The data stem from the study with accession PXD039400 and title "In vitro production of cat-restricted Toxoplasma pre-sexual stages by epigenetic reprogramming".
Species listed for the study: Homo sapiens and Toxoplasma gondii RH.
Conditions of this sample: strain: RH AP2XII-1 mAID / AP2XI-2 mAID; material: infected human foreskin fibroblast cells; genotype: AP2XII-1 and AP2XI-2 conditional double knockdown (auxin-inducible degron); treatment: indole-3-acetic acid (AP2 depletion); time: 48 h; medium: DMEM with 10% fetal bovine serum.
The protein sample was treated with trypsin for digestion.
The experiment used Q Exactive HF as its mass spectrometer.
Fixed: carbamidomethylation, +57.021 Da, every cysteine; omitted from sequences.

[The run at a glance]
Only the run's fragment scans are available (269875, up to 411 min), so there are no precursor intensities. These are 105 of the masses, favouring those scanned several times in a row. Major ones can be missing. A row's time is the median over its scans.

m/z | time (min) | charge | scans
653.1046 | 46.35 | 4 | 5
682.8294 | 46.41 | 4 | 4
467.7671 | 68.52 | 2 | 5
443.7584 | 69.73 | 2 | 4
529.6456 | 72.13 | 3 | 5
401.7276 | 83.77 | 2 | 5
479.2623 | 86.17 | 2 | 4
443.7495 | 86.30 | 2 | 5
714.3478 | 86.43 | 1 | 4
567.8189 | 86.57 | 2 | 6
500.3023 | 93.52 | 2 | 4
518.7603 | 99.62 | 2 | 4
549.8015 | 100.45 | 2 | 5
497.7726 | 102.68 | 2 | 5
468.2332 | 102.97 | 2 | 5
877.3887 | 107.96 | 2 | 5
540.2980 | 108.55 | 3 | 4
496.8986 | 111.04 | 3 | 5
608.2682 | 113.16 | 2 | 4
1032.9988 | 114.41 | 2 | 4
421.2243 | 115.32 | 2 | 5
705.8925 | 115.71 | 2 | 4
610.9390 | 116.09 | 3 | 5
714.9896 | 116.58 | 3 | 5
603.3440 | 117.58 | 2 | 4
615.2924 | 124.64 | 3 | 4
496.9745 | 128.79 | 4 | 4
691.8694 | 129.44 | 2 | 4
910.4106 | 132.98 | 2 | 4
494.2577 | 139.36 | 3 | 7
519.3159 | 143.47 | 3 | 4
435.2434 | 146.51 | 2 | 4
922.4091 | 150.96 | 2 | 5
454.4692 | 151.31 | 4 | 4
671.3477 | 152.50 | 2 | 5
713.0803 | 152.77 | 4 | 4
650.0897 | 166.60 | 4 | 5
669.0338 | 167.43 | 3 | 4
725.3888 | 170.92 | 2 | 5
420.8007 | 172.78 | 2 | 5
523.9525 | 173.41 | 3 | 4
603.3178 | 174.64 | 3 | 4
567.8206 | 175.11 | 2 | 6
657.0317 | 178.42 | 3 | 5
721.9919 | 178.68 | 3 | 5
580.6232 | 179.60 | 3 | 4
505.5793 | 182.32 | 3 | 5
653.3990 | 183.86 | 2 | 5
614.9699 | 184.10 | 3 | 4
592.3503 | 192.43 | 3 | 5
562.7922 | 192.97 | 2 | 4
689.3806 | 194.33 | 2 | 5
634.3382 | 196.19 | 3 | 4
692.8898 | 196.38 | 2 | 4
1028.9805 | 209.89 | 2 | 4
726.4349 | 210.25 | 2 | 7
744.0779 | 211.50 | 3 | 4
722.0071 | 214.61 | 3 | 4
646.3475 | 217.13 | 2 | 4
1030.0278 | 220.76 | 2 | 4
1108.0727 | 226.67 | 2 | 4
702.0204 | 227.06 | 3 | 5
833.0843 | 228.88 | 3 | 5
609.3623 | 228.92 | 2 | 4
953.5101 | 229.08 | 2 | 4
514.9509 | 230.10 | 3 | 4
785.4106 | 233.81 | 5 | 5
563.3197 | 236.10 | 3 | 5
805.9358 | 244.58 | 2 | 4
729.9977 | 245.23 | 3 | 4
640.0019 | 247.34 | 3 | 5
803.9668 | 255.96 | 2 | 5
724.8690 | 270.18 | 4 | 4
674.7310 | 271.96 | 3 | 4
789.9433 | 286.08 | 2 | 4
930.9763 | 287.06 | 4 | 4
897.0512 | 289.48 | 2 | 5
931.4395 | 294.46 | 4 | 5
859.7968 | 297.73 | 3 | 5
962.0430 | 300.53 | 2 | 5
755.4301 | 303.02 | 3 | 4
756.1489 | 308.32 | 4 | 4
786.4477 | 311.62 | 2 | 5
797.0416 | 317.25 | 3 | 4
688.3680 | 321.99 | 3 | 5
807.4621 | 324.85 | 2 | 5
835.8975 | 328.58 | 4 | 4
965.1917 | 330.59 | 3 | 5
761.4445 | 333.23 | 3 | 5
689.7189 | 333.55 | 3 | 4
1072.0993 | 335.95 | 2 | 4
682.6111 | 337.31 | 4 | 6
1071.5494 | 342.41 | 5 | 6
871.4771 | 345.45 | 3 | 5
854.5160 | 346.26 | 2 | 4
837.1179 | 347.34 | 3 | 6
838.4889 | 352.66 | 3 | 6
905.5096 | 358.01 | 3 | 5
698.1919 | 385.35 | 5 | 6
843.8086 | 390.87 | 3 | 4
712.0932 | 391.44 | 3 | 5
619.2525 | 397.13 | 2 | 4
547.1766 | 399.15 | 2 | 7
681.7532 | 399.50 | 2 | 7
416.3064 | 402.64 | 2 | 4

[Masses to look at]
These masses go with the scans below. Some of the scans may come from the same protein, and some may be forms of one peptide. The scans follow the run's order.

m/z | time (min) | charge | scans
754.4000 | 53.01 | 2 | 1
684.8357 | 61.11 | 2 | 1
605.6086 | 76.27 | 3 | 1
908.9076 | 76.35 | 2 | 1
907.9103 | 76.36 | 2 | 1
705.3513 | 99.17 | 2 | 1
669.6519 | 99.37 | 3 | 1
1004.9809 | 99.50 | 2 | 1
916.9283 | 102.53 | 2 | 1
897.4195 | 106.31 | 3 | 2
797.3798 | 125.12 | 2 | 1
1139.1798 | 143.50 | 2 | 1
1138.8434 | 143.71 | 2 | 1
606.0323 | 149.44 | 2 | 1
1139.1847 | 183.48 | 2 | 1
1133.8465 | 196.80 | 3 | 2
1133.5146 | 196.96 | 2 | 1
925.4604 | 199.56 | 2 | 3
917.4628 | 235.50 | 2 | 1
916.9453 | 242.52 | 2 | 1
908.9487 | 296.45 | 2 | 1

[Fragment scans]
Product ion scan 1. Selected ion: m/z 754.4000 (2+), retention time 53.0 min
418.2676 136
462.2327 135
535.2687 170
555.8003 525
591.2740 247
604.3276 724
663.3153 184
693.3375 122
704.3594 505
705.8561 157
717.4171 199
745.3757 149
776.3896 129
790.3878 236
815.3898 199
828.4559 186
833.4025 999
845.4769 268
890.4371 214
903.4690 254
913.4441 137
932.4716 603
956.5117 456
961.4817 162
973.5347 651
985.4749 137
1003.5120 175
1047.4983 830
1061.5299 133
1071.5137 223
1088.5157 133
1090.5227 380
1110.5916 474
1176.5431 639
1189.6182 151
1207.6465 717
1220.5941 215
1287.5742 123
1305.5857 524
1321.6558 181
Identified fragments:
y4	418.2676
b5	535.2687
y10²⁺	555.8003
y6	604.3276
b6	663.3153
y7	717.4171
y8-NH3	828.4559
y8	845.4769
y9-NH3	956.5117
b9	961.4817
y9	973.5347
b10	1090.5227
y10	1110.5916
y11	1207.6465
Match: SVNPHQQLGELGTK 99%
Protein: Putative transmembrane protein (BN1205_098700, B9PIN1, Toxoplasma gondii)
Likely interfering peptide: AEEEDVELEESAR, charge 2, m/z 753.34; its peaks: y4 462.2327, y5 591.2740, y6 704.3594, y7 833.4025, y8 932.4716, y9 1047.4983, y10 1176.5431, y11 1305.5857

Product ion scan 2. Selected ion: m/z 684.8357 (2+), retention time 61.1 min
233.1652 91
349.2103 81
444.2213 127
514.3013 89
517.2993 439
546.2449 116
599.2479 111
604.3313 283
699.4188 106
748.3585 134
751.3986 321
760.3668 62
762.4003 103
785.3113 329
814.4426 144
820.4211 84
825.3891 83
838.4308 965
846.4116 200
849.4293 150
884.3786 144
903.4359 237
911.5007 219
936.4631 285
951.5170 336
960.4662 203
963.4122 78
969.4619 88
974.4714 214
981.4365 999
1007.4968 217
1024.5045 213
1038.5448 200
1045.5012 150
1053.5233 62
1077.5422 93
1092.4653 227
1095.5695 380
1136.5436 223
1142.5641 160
Identified fragments:
y3	349.2103
y5	517.2993
y6	604.3313
y7	751.3986
y8-H2O	820.4211
y8	838.4308
y9	951.5170
y10	1038.5448
y11	1095.5695
Match: SGEGSLSFSPATTK 99%
Protein: Transmembrane protein (TGRH88_001450, A0A7J6KG87, Toxoplasma gondii)
Likely interfering peptide: FIQPVGECEYK, charge 2, m/z 685.33; its peaks: y4 599.2479, y6 785.3113, y7 884.3786, y8 981.4365

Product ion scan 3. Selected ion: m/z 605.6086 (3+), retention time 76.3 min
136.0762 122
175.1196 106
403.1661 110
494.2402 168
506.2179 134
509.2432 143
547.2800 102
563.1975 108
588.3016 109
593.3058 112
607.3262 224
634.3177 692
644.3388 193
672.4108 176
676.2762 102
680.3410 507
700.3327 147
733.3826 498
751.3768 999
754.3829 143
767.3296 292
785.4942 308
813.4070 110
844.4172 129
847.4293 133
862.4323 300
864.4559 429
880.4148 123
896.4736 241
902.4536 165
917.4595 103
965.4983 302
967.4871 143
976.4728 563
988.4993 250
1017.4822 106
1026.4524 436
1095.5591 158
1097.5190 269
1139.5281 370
Identified fragments:
imm Y	136.0762
b3	403.1661
y4	547.2800
b4	563.1975
y5	634.3177
b5	676.2762
y6	733.3826
y7-H2O	844.4172
y7	862.4323
y8	976.4728
y9	1139.5281
Match: CELCLYNEVSEDRK 99%
Protein: Putative transmembrane protein (BN1205_098700, B9PIN1, Toxoplasma gondii)

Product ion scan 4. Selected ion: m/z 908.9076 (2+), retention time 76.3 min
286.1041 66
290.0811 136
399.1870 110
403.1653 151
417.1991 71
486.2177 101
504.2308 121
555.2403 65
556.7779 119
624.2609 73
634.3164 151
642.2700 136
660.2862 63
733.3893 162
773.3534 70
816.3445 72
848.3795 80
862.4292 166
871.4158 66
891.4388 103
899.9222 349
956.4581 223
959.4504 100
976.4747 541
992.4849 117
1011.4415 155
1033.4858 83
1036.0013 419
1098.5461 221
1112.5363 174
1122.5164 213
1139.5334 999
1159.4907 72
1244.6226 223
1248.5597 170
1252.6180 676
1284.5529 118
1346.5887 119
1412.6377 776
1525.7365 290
Identified fragments:
b2	290.0811
b3	403.1653
y5	634.3164
y6	733.3893
y7	862.4292
y8-NH3	959.4504
y8	976.4747
y9-NH3	1122.5164
y9	1139.5334
y10	1252.6180
y11	1412.6377
y12	1525.7365
Match: CELCLYNEVSEDRK selected as M+2 99%
Protein: Putative transmembrane protein (BN1205_098700, B9PIN1, Toxoplasma gondii)

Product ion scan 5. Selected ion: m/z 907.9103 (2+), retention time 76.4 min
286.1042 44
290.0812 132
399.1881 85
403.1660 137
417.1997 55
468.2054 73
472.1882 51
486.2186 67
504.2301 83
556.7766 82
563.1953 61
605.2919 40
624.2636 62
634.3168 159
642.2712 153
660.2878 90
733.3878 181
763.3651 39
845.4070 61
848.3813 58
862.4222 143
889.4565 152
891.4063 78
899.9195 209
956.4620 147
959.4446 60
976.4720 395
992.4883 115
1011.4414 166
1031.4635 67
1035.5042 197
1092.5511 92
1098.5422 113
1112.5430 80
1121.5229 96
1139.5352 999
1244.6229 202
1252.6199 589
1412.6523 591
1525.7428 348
Same neutral mass as scan 3, in a different charge state and at about the same time. Shared peaks include that scan's b3, b4, y5, y6, y7, y8 and y9.
Identified fragments:
b2	290.0812
b3	403.1660
b4	563.1953
y5	634.3168
y6	733.3878
y12²⁺	763.3651
y7-NH3	845.4070
y7	862.4222
y8-NH3	959.4446
y8	976.4720
y9-H2O	1121.5229
y9	1139.5352
y10	1252.6199
y11	1412.6523
y12	1525.7428
Match: CELCLYNEVSEDRK 99%
Protein: Putative transmembrane protein (BN1205_098700, B9PIN1, Toxoplasma gondii)

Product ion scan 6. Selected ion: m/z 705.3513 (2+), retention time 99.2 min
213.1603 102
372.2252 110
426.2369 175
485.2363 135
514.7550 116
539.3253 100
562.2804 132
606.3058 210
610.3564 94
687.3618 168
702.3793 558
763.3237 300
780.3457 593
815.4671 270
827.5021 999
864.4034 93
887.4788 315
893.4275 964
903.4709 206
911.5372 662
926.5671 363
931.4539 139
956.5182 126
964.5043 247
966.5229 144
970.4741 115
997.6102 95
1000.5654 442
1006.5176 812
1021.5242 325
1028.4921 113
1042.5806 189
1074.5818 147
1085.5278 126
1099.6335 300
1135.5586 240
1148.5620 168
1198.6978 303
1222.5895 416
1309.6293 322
Identified fragments:
y9	911.5372
y10	1074.5818
b11	1148.5620
Match: MGM[+15.9949]YPGVLVPSSR 55%; M[+15.9949]GMYPGVLVPSSR 35%
The peaks do not settle the modification site.
Protein: Arylsulfatase A (ARSA, P15289, Homo sapiens)
Likely interfering peptide: GAVDAAVPTNIIAAK, charge 2, m/z 705.90; its peaks: b6 485.2363, y8 827.5021, y9 926.5671, y10 997.6102

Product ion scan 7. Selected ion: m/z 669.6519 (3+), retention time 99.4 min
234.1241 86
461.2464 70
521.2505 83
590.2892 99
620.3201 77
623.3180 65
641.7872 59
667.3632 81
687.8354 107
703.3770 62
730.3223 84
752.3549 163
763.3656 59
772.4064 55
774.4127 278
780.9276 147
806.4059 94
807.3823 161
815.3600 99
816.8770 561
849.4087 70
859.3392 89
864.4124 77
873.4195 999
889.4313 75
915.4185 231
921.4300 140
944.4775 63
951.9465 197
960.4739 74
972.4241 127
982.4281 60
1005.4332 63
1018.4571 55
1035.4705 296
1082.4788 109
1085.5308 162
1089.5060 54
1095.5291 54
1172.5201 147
Identified fragments:
a2	234.1241
y4	461.2464
y5	590.2892
y11²⁺	623.3180
y12²⁺	687.8354
y6	703.3770
y13²⁺	752.3549
y7	774.4127
y14²⁺	816.8770
y15-H2O²⁺	864.4124
y15²⁺	873.4195
y8	889.4313
y9	960.4739
Match: NFLEEEREADALEQGTR 99%
Protein: Transmembrane protein (TGRH88_001450, A0A7J6KG87, Toxoplasma gondii)
Likely interfering peptide: YTIVDDQHNDWVSCVR, charge 3, m/z 669.64; its peaks: y4 521.2505, y5 620.3201, y7 921.4300, y8 1035.4705, y9 1172.5201

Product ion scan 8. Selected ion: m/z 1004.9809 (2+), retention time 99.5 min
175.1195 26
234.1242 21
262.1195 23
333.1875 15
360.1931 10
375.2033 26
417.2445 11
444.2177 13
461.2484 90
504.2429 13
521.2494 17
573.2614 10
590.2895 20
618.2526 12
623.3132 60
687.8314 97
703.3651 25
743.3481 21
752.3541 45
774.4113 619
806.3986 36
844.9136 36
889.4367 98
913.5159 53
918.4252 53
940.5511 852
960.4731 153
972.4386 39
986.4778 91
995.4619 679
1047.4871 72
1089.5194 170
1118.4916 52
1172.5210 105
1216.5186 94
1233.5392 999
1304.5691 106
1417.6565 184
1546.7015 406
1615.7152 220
Identified fragments:
y1	175.1195
a2	234.1242
b2	262.1195
y3	333.1875
b3	375.2033
y4-NH3	444.2177
y4	461.2484
b4	504.2429
y5-NH3	573.2614
y5	590.2895
y11²⁺	623.3132
y12²⁺	687.8314
y6	703.3651
y13-H2O²⁺	743.3481
y13²⁺	752.3541
y7	774.4113
y8	889.4367
b7	918.4252
y9	960.4731
p-NH3²⁺	995.4619
b8	1047.4871
y10	1089.5194
b10-NH3	1216.5186
b10	1233.5392
b11	1304.5691
b12	1417.6565
b13	1546.7015
y14-NH3	1615.7152
Match: NFLEEEREADALEQGTR selected as M+2 99%
Protein: Transmembrane protein (TGRH88_001450, A0A7J6KG87, Toxoplasma gondii)

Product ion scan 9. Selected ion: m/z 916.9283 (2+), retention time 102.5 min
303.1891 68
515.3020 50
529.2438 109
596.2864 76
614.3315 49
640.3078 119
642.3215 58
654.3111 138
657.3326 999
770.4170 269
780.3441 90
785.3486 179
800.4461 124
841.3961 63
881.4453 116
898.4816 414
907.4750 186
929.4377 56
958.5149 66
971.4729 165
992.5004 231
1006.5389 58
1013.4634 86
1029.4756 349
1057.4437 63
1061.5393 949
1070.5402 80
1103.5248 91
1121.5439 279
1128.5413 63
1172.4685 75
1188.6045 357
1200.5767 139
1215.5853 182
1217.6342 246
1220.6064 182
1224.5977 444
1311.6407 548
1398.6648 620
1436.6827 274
Identified fragments:
y7-NH3	640.3078
y7	657.3326
y8	770.4170
y9-NH3	881.4453
y9	898.4816
y10	1061.5393
y11	1224.5977
y12	1311.6407
y13	1398.6648
Match: EASFSSYYQIPAGEGAR 90%
Protein: Transmembrane protein (TGRH88_001450, A0A7J6KG87, Toxoplasma gondii)
Likely interfering peptide: ADGESCSVLMMYQESK, charge 2, m/z 917.89; its peaks: y5 654.3111, y6 785.3486, y8 1029.4756, y9 1128.5413

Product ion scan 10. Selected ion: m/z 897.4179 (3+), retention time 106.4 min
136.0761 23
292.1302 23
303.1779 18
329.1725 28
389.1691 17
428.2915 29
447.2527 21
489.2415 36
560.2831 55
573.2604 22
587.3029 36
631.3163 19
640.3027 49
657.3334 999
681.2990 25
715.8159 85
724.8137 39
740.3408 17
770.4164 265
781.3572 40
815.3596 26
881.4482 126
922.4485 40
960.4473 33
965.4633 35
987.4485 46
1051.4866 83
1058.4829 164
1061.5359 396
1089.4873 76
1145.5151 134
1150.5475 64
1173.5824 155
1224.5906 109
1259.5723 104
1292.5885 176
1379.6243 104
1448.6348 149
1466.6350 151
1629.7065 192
Relative to scan 9, the neutral mass is about 857.39 Da heavier. Recurring here: scan 9's y7, y8, y10 and y11.
Identified fragments:
imm Y	136.0761
internal-YQ	292.1302
y3	303.1779
y7²⁺	329.1725
y5	489.2415
y6	560.2831
b6	573.2604
y7-NH3	640.3027
y7	657.3334
b13-H2O²⁺	681.2990
b14-H2O²⁺	724.8137
y8	770.4164
b15²⁺	815.3596
y9-NH3	881.4482
b9	987.4485
b10	1058.4829
y10	1061.5359
b11	1145.5151
y11	1224.5906
y23²⁺	1259.5723
b12	1292.5885
b13	1379.6243
b14-H2O	1448.6348
b14	1466.6350
b15	1629.7065
Match: TAGVDEEREASFSSYYQIPAGEGAR 99%
Protein: Transmembrane protein (TGRH88_001450, A0A7J6KG87, Toxoplasma gondii)

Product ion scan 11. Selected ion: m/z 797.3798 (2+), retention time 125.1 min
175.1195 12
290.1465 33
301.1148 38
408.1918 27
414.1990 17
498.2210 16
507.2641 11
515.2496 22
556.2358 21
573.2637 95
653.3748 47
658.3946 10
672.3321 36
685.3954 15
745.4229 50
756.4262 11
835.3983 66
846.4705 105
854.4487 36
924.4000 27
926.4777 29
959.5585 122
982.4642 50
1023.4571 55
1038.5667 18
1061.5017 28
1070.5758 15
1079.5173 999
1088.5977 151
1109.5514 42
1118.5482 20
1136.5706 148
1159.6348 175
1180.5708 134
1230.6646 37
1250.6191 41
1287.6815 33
Identified fragments:
y1	175.1195
y2	290.1465
b3	301.1148
internal-PFY	408.1918
b4	414.1990
b5-NH3	498.2210
internal-PFYV	507.2641
b5	515.2496
y5-NH3	556.2358
y5	573.2637
y6	672.3321
y7	835.3983
y8	982.4642
y9-H2O	1061.5017
y9	1079.5173
b10	1118.5482
y10	1180.5708
Match: DANLTPFYVPADDR 99%
Protein: Putative transmembrane protein (BN1205_098700, B9PIN1, Toxoplasma gondii)
Likely interfering peptide: YGSGAAELTSIEAVAR, charge 2, m/z 797.91; its peaks: y7 745.4229, y8 846.4705, y9 959.5585, y10 1088.5977, y11 1159.6348, y12 1230.6646

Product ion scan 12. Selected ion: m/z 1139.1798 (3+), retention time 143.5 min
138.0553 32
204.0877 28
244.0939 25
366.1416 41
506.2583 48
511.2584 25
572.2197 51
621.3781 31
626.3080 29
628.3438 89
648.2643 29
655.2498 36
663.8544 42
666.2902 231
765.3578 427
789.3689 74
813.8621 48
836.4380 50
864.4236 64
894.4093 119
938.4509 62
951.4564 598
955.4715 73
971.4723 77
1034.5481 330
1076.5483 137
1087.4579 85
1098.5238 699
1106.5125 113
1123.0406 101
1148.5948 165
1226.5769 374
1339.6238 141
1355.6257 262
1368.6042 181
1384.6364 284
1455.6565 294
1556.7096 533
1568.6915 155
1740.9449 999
Identified fragments:
internal-NE	244.0939
y4	506.2583
y5	666.2902
y6	765.3578
y7	864.4236
y8	951.4564
y9	1098.5238
y10	1226.5769
y11	1355.6257
b11	1384.6364
b12	1455.6565
y13	1556.7096
Match: QMYEEGIRDYVAQM[+15.9949]GASNEQFSVVCTETR selected as M+1 85%
Protein: Putative transmembrane protein (BN1205_098700, B9PIN1, Toxoplasma gondii)

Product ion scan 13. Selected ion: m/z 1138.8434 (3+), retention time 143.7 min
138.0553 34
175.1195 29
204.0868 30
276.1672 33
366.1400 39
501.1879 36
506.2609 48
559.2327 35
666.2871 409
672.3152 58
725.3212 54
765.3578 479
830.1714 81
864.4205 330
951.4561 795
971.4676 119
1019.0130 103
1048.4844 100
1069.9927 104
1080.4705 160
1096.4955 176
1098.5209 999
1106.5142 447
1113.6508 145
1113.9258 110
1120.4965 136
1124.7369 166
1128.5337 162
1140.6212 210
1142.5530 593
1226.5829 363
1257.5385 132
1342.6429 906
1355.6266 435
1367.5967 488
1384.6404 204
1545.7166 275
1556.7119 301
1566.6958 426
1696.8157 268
Identified fragments:
y1	175.1195
y2	276.1672
y4	506.2609
y5	666.2871
y6	765.3578
y7	864.4205
y8	951.4561
y9	1098.5209
y10	1226.5829
y11	1355.6266
b11-NH3	1367.5967
y13	1556.7119
b13-NH3	1566.6958
Match: QMYEEGIRDYVAQM[+15.9949]GASNEQFSVVCTETR 90%
Protein: Putative transmembrane protein (BN1205_098700, B9PIN1, Toxoplasma gondii)

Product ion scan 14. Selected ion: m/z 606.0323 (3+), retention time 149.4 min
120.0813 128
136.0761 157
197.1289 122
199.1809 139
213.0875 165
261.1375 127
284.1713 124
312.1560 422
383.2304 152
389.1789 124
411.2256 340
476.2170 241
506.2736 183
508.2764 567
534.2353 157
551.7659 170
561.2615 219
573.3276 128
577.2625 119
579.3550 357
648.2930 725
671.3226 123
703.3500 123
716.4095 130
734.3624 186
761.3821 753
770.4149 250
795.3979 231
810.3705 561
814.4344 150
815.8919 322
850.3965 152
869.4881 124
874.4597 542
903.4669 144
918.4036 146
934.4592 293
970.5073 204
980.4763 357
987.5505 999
Identified fragments: none made
Match: unknown

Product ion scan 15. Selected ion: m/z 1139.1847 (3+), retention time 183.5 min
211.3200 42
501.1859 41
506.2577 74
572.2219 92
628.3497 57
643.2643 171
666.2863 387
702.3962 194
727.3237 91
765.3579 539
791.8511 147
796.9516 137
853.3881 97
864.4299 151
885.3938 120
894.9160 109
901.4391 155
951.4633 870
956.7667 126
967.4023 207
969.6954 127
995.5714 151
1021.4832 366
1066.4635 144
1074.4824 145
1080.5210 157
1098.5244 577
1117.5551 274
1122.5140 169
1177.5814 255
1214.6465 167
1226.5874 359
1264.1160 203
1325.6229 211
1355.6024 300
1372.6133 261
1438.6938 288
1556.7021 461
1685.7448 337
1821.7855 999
Identified fragments:
y4	506.2577
y5	666.2863
y6	765.3579
y7	864.4299
b15-H2O²⁺	885.3938
y8	951.4633
y9-H2O	1080.5210
y9	1098.5244
y10	1226.5874
y13	1556.7021
Match: QMYEEGIRDYVAQM[+15.9949]GASNEQFSVVCTETR selected as M+1 50%; QM[+15.9949]YEEGIRDYVAQMGASNEQFSVVCTETR selected as M+1 35%
The peaks do not settle the modification site.
Protein: Putative transmembrane protein (BN1205_098700, B9PIN1, Toxoplasma gondii)

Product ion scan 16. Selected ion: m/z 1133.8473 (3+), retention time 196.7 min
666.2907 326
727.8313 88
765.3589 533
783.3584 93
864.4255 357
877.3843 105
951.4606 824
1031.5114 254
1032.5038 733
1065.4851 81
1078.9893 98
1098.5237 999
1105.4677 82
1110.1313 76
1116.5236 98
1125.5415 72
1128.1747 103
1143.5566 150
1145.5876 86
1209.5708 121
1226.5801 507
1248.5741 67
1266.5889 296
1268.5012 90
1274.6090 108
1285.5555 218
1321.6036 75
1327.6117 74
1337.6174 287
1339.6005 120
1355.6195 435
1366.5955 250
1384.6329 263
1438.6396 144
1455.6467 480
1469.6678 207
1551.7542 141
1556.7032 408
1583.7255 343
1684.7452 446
Identified fragments:
y5	666.2907
y6	765.3589
b13-H2O²⁺	783.3584
y7	864.4255
b15-H2O²⁺	877.3843
y8	951.4606
y9	1098.5237
b9-NH3	1105.4677
y10-NH3	1209.5708
y10	1226.5801
b10-NH3	1268.5012
b10	1285.5555
y11-H2O	1337.6174
y11	1355.6195
b11-H2O	1366.5955
b11	1384.6329
b12-NH3	1438.6396
b12	1455.6467
y12	1469.6678
y13	1556.7032
b13	1583.7255
y15	1684.7452
Match: QMYEEGIRDYVAQMGASNEQFSVVCTETR selected as M+1 99%
Protein: Putative transmembrane protein (BN1205_098700, B9PIN1, Toxoplasma gondii)

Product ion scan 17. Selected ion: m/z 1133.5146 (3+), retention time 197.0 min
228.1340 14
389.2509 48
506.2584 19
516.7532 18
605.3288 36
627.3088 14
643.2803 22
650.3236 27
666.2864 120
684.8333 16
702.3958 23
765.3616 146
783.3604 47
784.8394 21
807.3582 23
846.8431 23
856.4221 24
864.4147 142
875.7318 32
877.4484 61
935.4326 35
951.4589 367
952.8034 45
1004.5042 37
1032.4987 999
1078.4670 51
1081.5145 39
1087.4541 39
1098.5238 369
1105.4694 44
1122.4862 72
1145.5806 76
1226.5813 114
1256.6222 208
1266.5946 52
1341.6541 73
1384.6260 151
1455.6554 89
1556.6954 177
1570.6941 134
Compared with scan 13, this peptide measures about 15.99 Da lighter. Shared peaks include scan 13's y4, y5, y6, y7, y8, y9, y10 and y13.
Identified fragments:
y4	506.2584
b10²⁺	643.2803
y5	666.2864
y6	765.3616
b13-H2O²⁺	783.3604
y7	864.4147
y8	951.4589
b19-NH3²⁺	1078.4670
y9	1098.5238
b9-NH3	1105.4694
b9	1122.4862
y10	1226.5813
b11	1384.6260
b12	1455.6554
y13	1556.6954
Match: QMYEEGIRDYVAQMGASNEQFSVVCTETR 90%
Protein: Putative transmembrane protein (BN1205_098700, B9PIN1, Toxoplasma gondii)

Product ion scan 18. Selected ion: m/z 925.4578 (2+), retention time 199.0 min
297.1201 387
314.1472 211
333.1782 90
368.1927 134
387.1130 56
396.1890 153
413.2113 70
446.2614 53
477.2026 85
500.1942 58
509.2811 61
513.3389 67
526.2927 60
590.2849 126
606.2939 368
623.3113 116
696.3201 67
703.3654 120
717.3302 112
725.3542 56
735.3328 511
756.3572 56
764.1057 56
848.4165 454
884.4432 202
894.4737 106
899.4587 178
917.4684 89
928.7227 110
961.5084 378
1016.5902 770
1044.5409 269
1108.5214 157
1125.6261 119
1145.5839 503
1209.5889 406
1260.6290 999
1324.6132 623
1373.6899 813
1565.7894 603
Identified fragments:
b3-NH3	297.1201
b3	314.1472
y3	333.1782
b4-NH3	396.1890
b4	413.2113
y4	446.2614
internal-LDTM[+15.9949]	477.2026
b5-NH3	509.2811
b5	526.2927
y5	606.2939
b6-H2O	623.3113
y6-H2O	717.3302
b7-NH3	725.3542
y6	735.3328
y7	848.4165
y8	961.5084
y9-CH4SO	1044.5409
y9	1108.5214
y10-CH4SO	1145.5839
y10	1209.5889
y11	1324.6132
Match: QGQVLDTM[+15.9949]LLECIEGK 99%
Protein: Putative transmembrane protein (BN1205_098700, B9PIN1, Toxoplasma gondii)

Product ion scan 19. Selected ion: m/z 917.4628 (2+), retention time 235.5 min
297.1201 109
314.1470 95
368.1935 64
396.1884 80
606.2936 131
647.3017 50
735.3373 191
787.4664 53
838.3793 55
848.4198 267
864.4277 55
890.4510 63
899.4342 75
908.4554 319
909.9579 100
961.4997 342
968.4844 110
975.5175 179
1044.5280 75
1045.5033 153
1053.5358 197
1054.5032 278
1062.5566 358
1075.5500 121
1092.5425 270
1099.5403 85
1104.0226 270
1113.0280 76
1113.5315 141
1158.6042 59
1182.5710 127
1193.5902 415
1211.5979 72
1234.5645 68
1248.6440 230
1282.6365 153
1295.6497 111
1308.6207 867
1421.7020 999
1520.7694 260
Relative to scan 18, this peptide measures about 15.99 Da lighter. Shared peaks include that scan's b3, y5, y6, y7 and y8. Shifted by that mass: that scan's y9 to 1092.5425, y10 to 1193.5902, y11 to 1308.6207.
Identified fragments:
b3-NH3	297.1201
b3	314.1470
b4-NH3	396.1884
y5	606.2936
y6	735.3373
y7	848.4198
p-H2O²⁺	908.4554
y8	961.4997
b9-H2O	968.4844
y9	1092.5425
y10	1193.5902
b11-NH3	1211.5979
y11	1308.6207
y12	1421.7020
y13	1520.7694
Match: QGQVLDTMLLECIEGK 99%
Protein: Putative transmembrane protein (BN1205_098700, B9PIN1, Toxoplasma gondii)

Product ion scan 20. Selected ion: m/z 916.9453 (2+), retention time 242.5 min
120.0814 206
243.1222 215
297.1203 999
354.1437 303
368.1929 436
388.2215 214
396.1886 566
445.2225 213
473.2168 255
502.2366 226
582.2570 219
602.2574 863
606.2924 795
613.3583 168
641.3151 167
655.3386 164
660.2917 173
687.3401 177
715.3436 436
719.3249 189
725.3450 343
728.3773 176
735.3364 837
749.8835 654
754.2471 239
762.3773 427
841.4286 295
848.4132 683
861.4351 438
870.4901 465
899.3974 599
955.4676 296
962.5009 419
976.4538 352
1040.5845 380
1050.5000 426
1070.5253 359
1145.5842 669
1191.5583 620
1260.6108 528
Compared with scan 18, this peptide measures about 17.03 Da lighter. The peaks in common include scan 18's y5, y6 and y7. Moved by the same mass: scan 18's b3 to 297.1203, b4 to 396.1886.
Identified fragments:
b3	297.1203
a4	368.1929
b4	396.1886
y5	606.2924
b7	725.3450
y6	735.3364
y7	848.4132
y15²⁺	861.4351
y10-CH4SO	1145.5842
y11-CH4SO	1260.6108
Match: [-17.0265]-QGQVLDTM[+15.9949]LLECIEGK 90%
Protein: Putative transmembrane protein (BN1205_098700, B9PIN1, Toxoplasma gondii)

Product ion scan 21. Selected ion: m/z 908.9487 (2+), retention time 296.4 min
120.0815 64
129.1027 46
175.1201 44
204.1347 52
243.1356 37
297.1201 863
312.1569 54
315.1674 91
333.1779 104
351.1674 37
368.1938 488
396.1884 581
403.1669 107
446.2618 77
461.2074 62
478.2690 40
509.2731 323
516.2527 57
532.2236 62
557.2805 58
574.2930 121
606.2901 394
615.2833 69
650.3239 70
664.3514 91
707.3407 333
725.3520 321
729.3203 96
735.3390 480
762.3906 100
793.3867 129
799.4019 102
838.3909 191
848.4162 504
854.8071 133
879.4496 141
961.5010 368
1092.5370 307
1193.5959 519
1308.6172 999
Relative to scan 20, this peptide measures about 15.99 Da lighter. The peaks in common include scan 20's b3, b4, b7, y5, y6 and y7.
Identified fragments:
y1-H2O	129.1027
y2	204.1347
internal-LE	243.1356
b3	297.1201
y3-H2O	315.1674
y3	333.1779
a4	368.1938
b4	396.1884
internal-LEC	403.1669
y4	446.2618
internal-LDTM	461.2074
b5	509.2731
internal-LLEC	516.2527
y5	606.2901
b7-H2O	707.3407
b7	725.3520
y6	735.3390
b8-H2O	838.3909
y7	848.4162
y8	961.5010
y9	1092.5370
y10	1193.5959
y11	1308.6172
Match: [-17.0265]-QGQVLDTMLLECIEGK 99%
Protein: Putative transmembrane protein (BN1205_098700, B9PIN1, Toxoplasma gondii)

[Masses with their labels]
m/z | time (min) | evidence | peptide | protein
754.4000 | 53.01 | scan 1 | SVNPHQQLGELGTK | Putative transmembrane protein (B9PIN1)
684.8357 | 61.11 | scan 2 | SGEGSLSFSPATTK | Transmembrane protein (A0A7J6KG87)
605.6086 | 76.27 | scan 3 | CELCLYNEVSEDRK | Putative transmembrane protein (B9PIN1)
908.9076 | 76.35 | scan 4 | CELCLYNEVSEDRK selected as M+2 | Putative transmembrane protein (B9PIN1)
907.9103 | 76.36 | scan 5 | CELCLYNEVSEDRK | Putative transmembrane protein (B9PIN1)
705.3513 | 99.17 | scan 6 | MGM[+15.9949]YPGVLVPSSR (site uncertain) | ARSA
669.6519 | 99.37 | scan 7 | NFLEEEREADALEQGTR | Transmembrane protein (A0A7J6KG87)
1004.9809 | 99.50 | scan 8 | NFLEEEREADALEQGTR selected as M+2 | Transmembrane protein (A0A7J6KG87)
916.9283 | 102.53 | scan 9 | EASFSSYYQIPAGEGAR | Transmembrane protein (A0A7J6KG87)
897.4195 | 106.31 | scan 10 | TAGVDEEREASFSSYYQIPAGEGAR | Transmembrane protein (A0A7J6KG87)
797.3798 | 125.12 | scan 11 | DANLTPFYVPADDR | Putative transmembrane protein (B9PIN1)
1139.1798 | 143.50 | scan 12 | QMYEEGIRDYVAQM[+15.9949]GASNEQFSVVCTETR selected as M+1 | Putative transmembrane protein (B9PIN1)
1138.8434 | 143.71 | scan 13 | QMYEEGIRDYVAQM[+15.9949]GASNEQFSVVCTETR | Putative transmembrane protein (B9PIN1)
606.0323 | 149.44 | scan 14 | unassigned | -
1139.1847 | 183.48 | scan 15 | QMYEEGIRDYVAQM[+15.9949]GASNEQFSVVCTETR selected as M+1 (site uncertain) | Putative transmembrane protein (B9PIN1)
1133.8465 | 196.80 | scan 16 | QMYEEGIRDYVAQMGASNEQFSVVCTETR selected as M+1 | Putative transmembrane protein (B9PIN1)
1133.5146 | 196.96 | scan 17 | QMYEEGIRDYVAQMGASNEQFSVVCTETR | Putative transmembrane protein (B9PIN1)
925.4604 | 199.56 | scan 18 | QGQVLDTM[+15.9949]LLECIEGK | Putative transmembrane protein (B9PIN1)
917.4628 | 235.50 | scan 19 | QGQVLDTMLLECIEGK | Putative transmembrane protein (B9PIN1)
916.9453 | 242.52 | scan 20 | [-17.0265]-QGQVLDTM[+15.9949]LLECIEGK | Putative transmembrane protein (B9PIN1)
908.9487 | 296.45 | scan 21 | [-17.0265]-QGQVLDTMLLECIEGK | Putative transmembrane protein (B9PIN1)

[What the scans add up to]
- Scans 1, 3, 4, 5, 11, 12, 13, 15, 16, 17, 18, 19, 20 and 21: 5 peptides of Putative transmembrane protein (BN1205_098700, B9PIN1, Toxoplasma gondii). These scans cover residues 57-99, 105-118, 122-137 and 171-184 of its 201 residues.
- Scans 2, 7, 8, 9 and 10: 4 peptides of Transmembrane protein (TGRH88_001450, A0A7J6KG87, Toxoplasma gondii). These scans cover residues 469-485 and 498-536 of its 628 residues.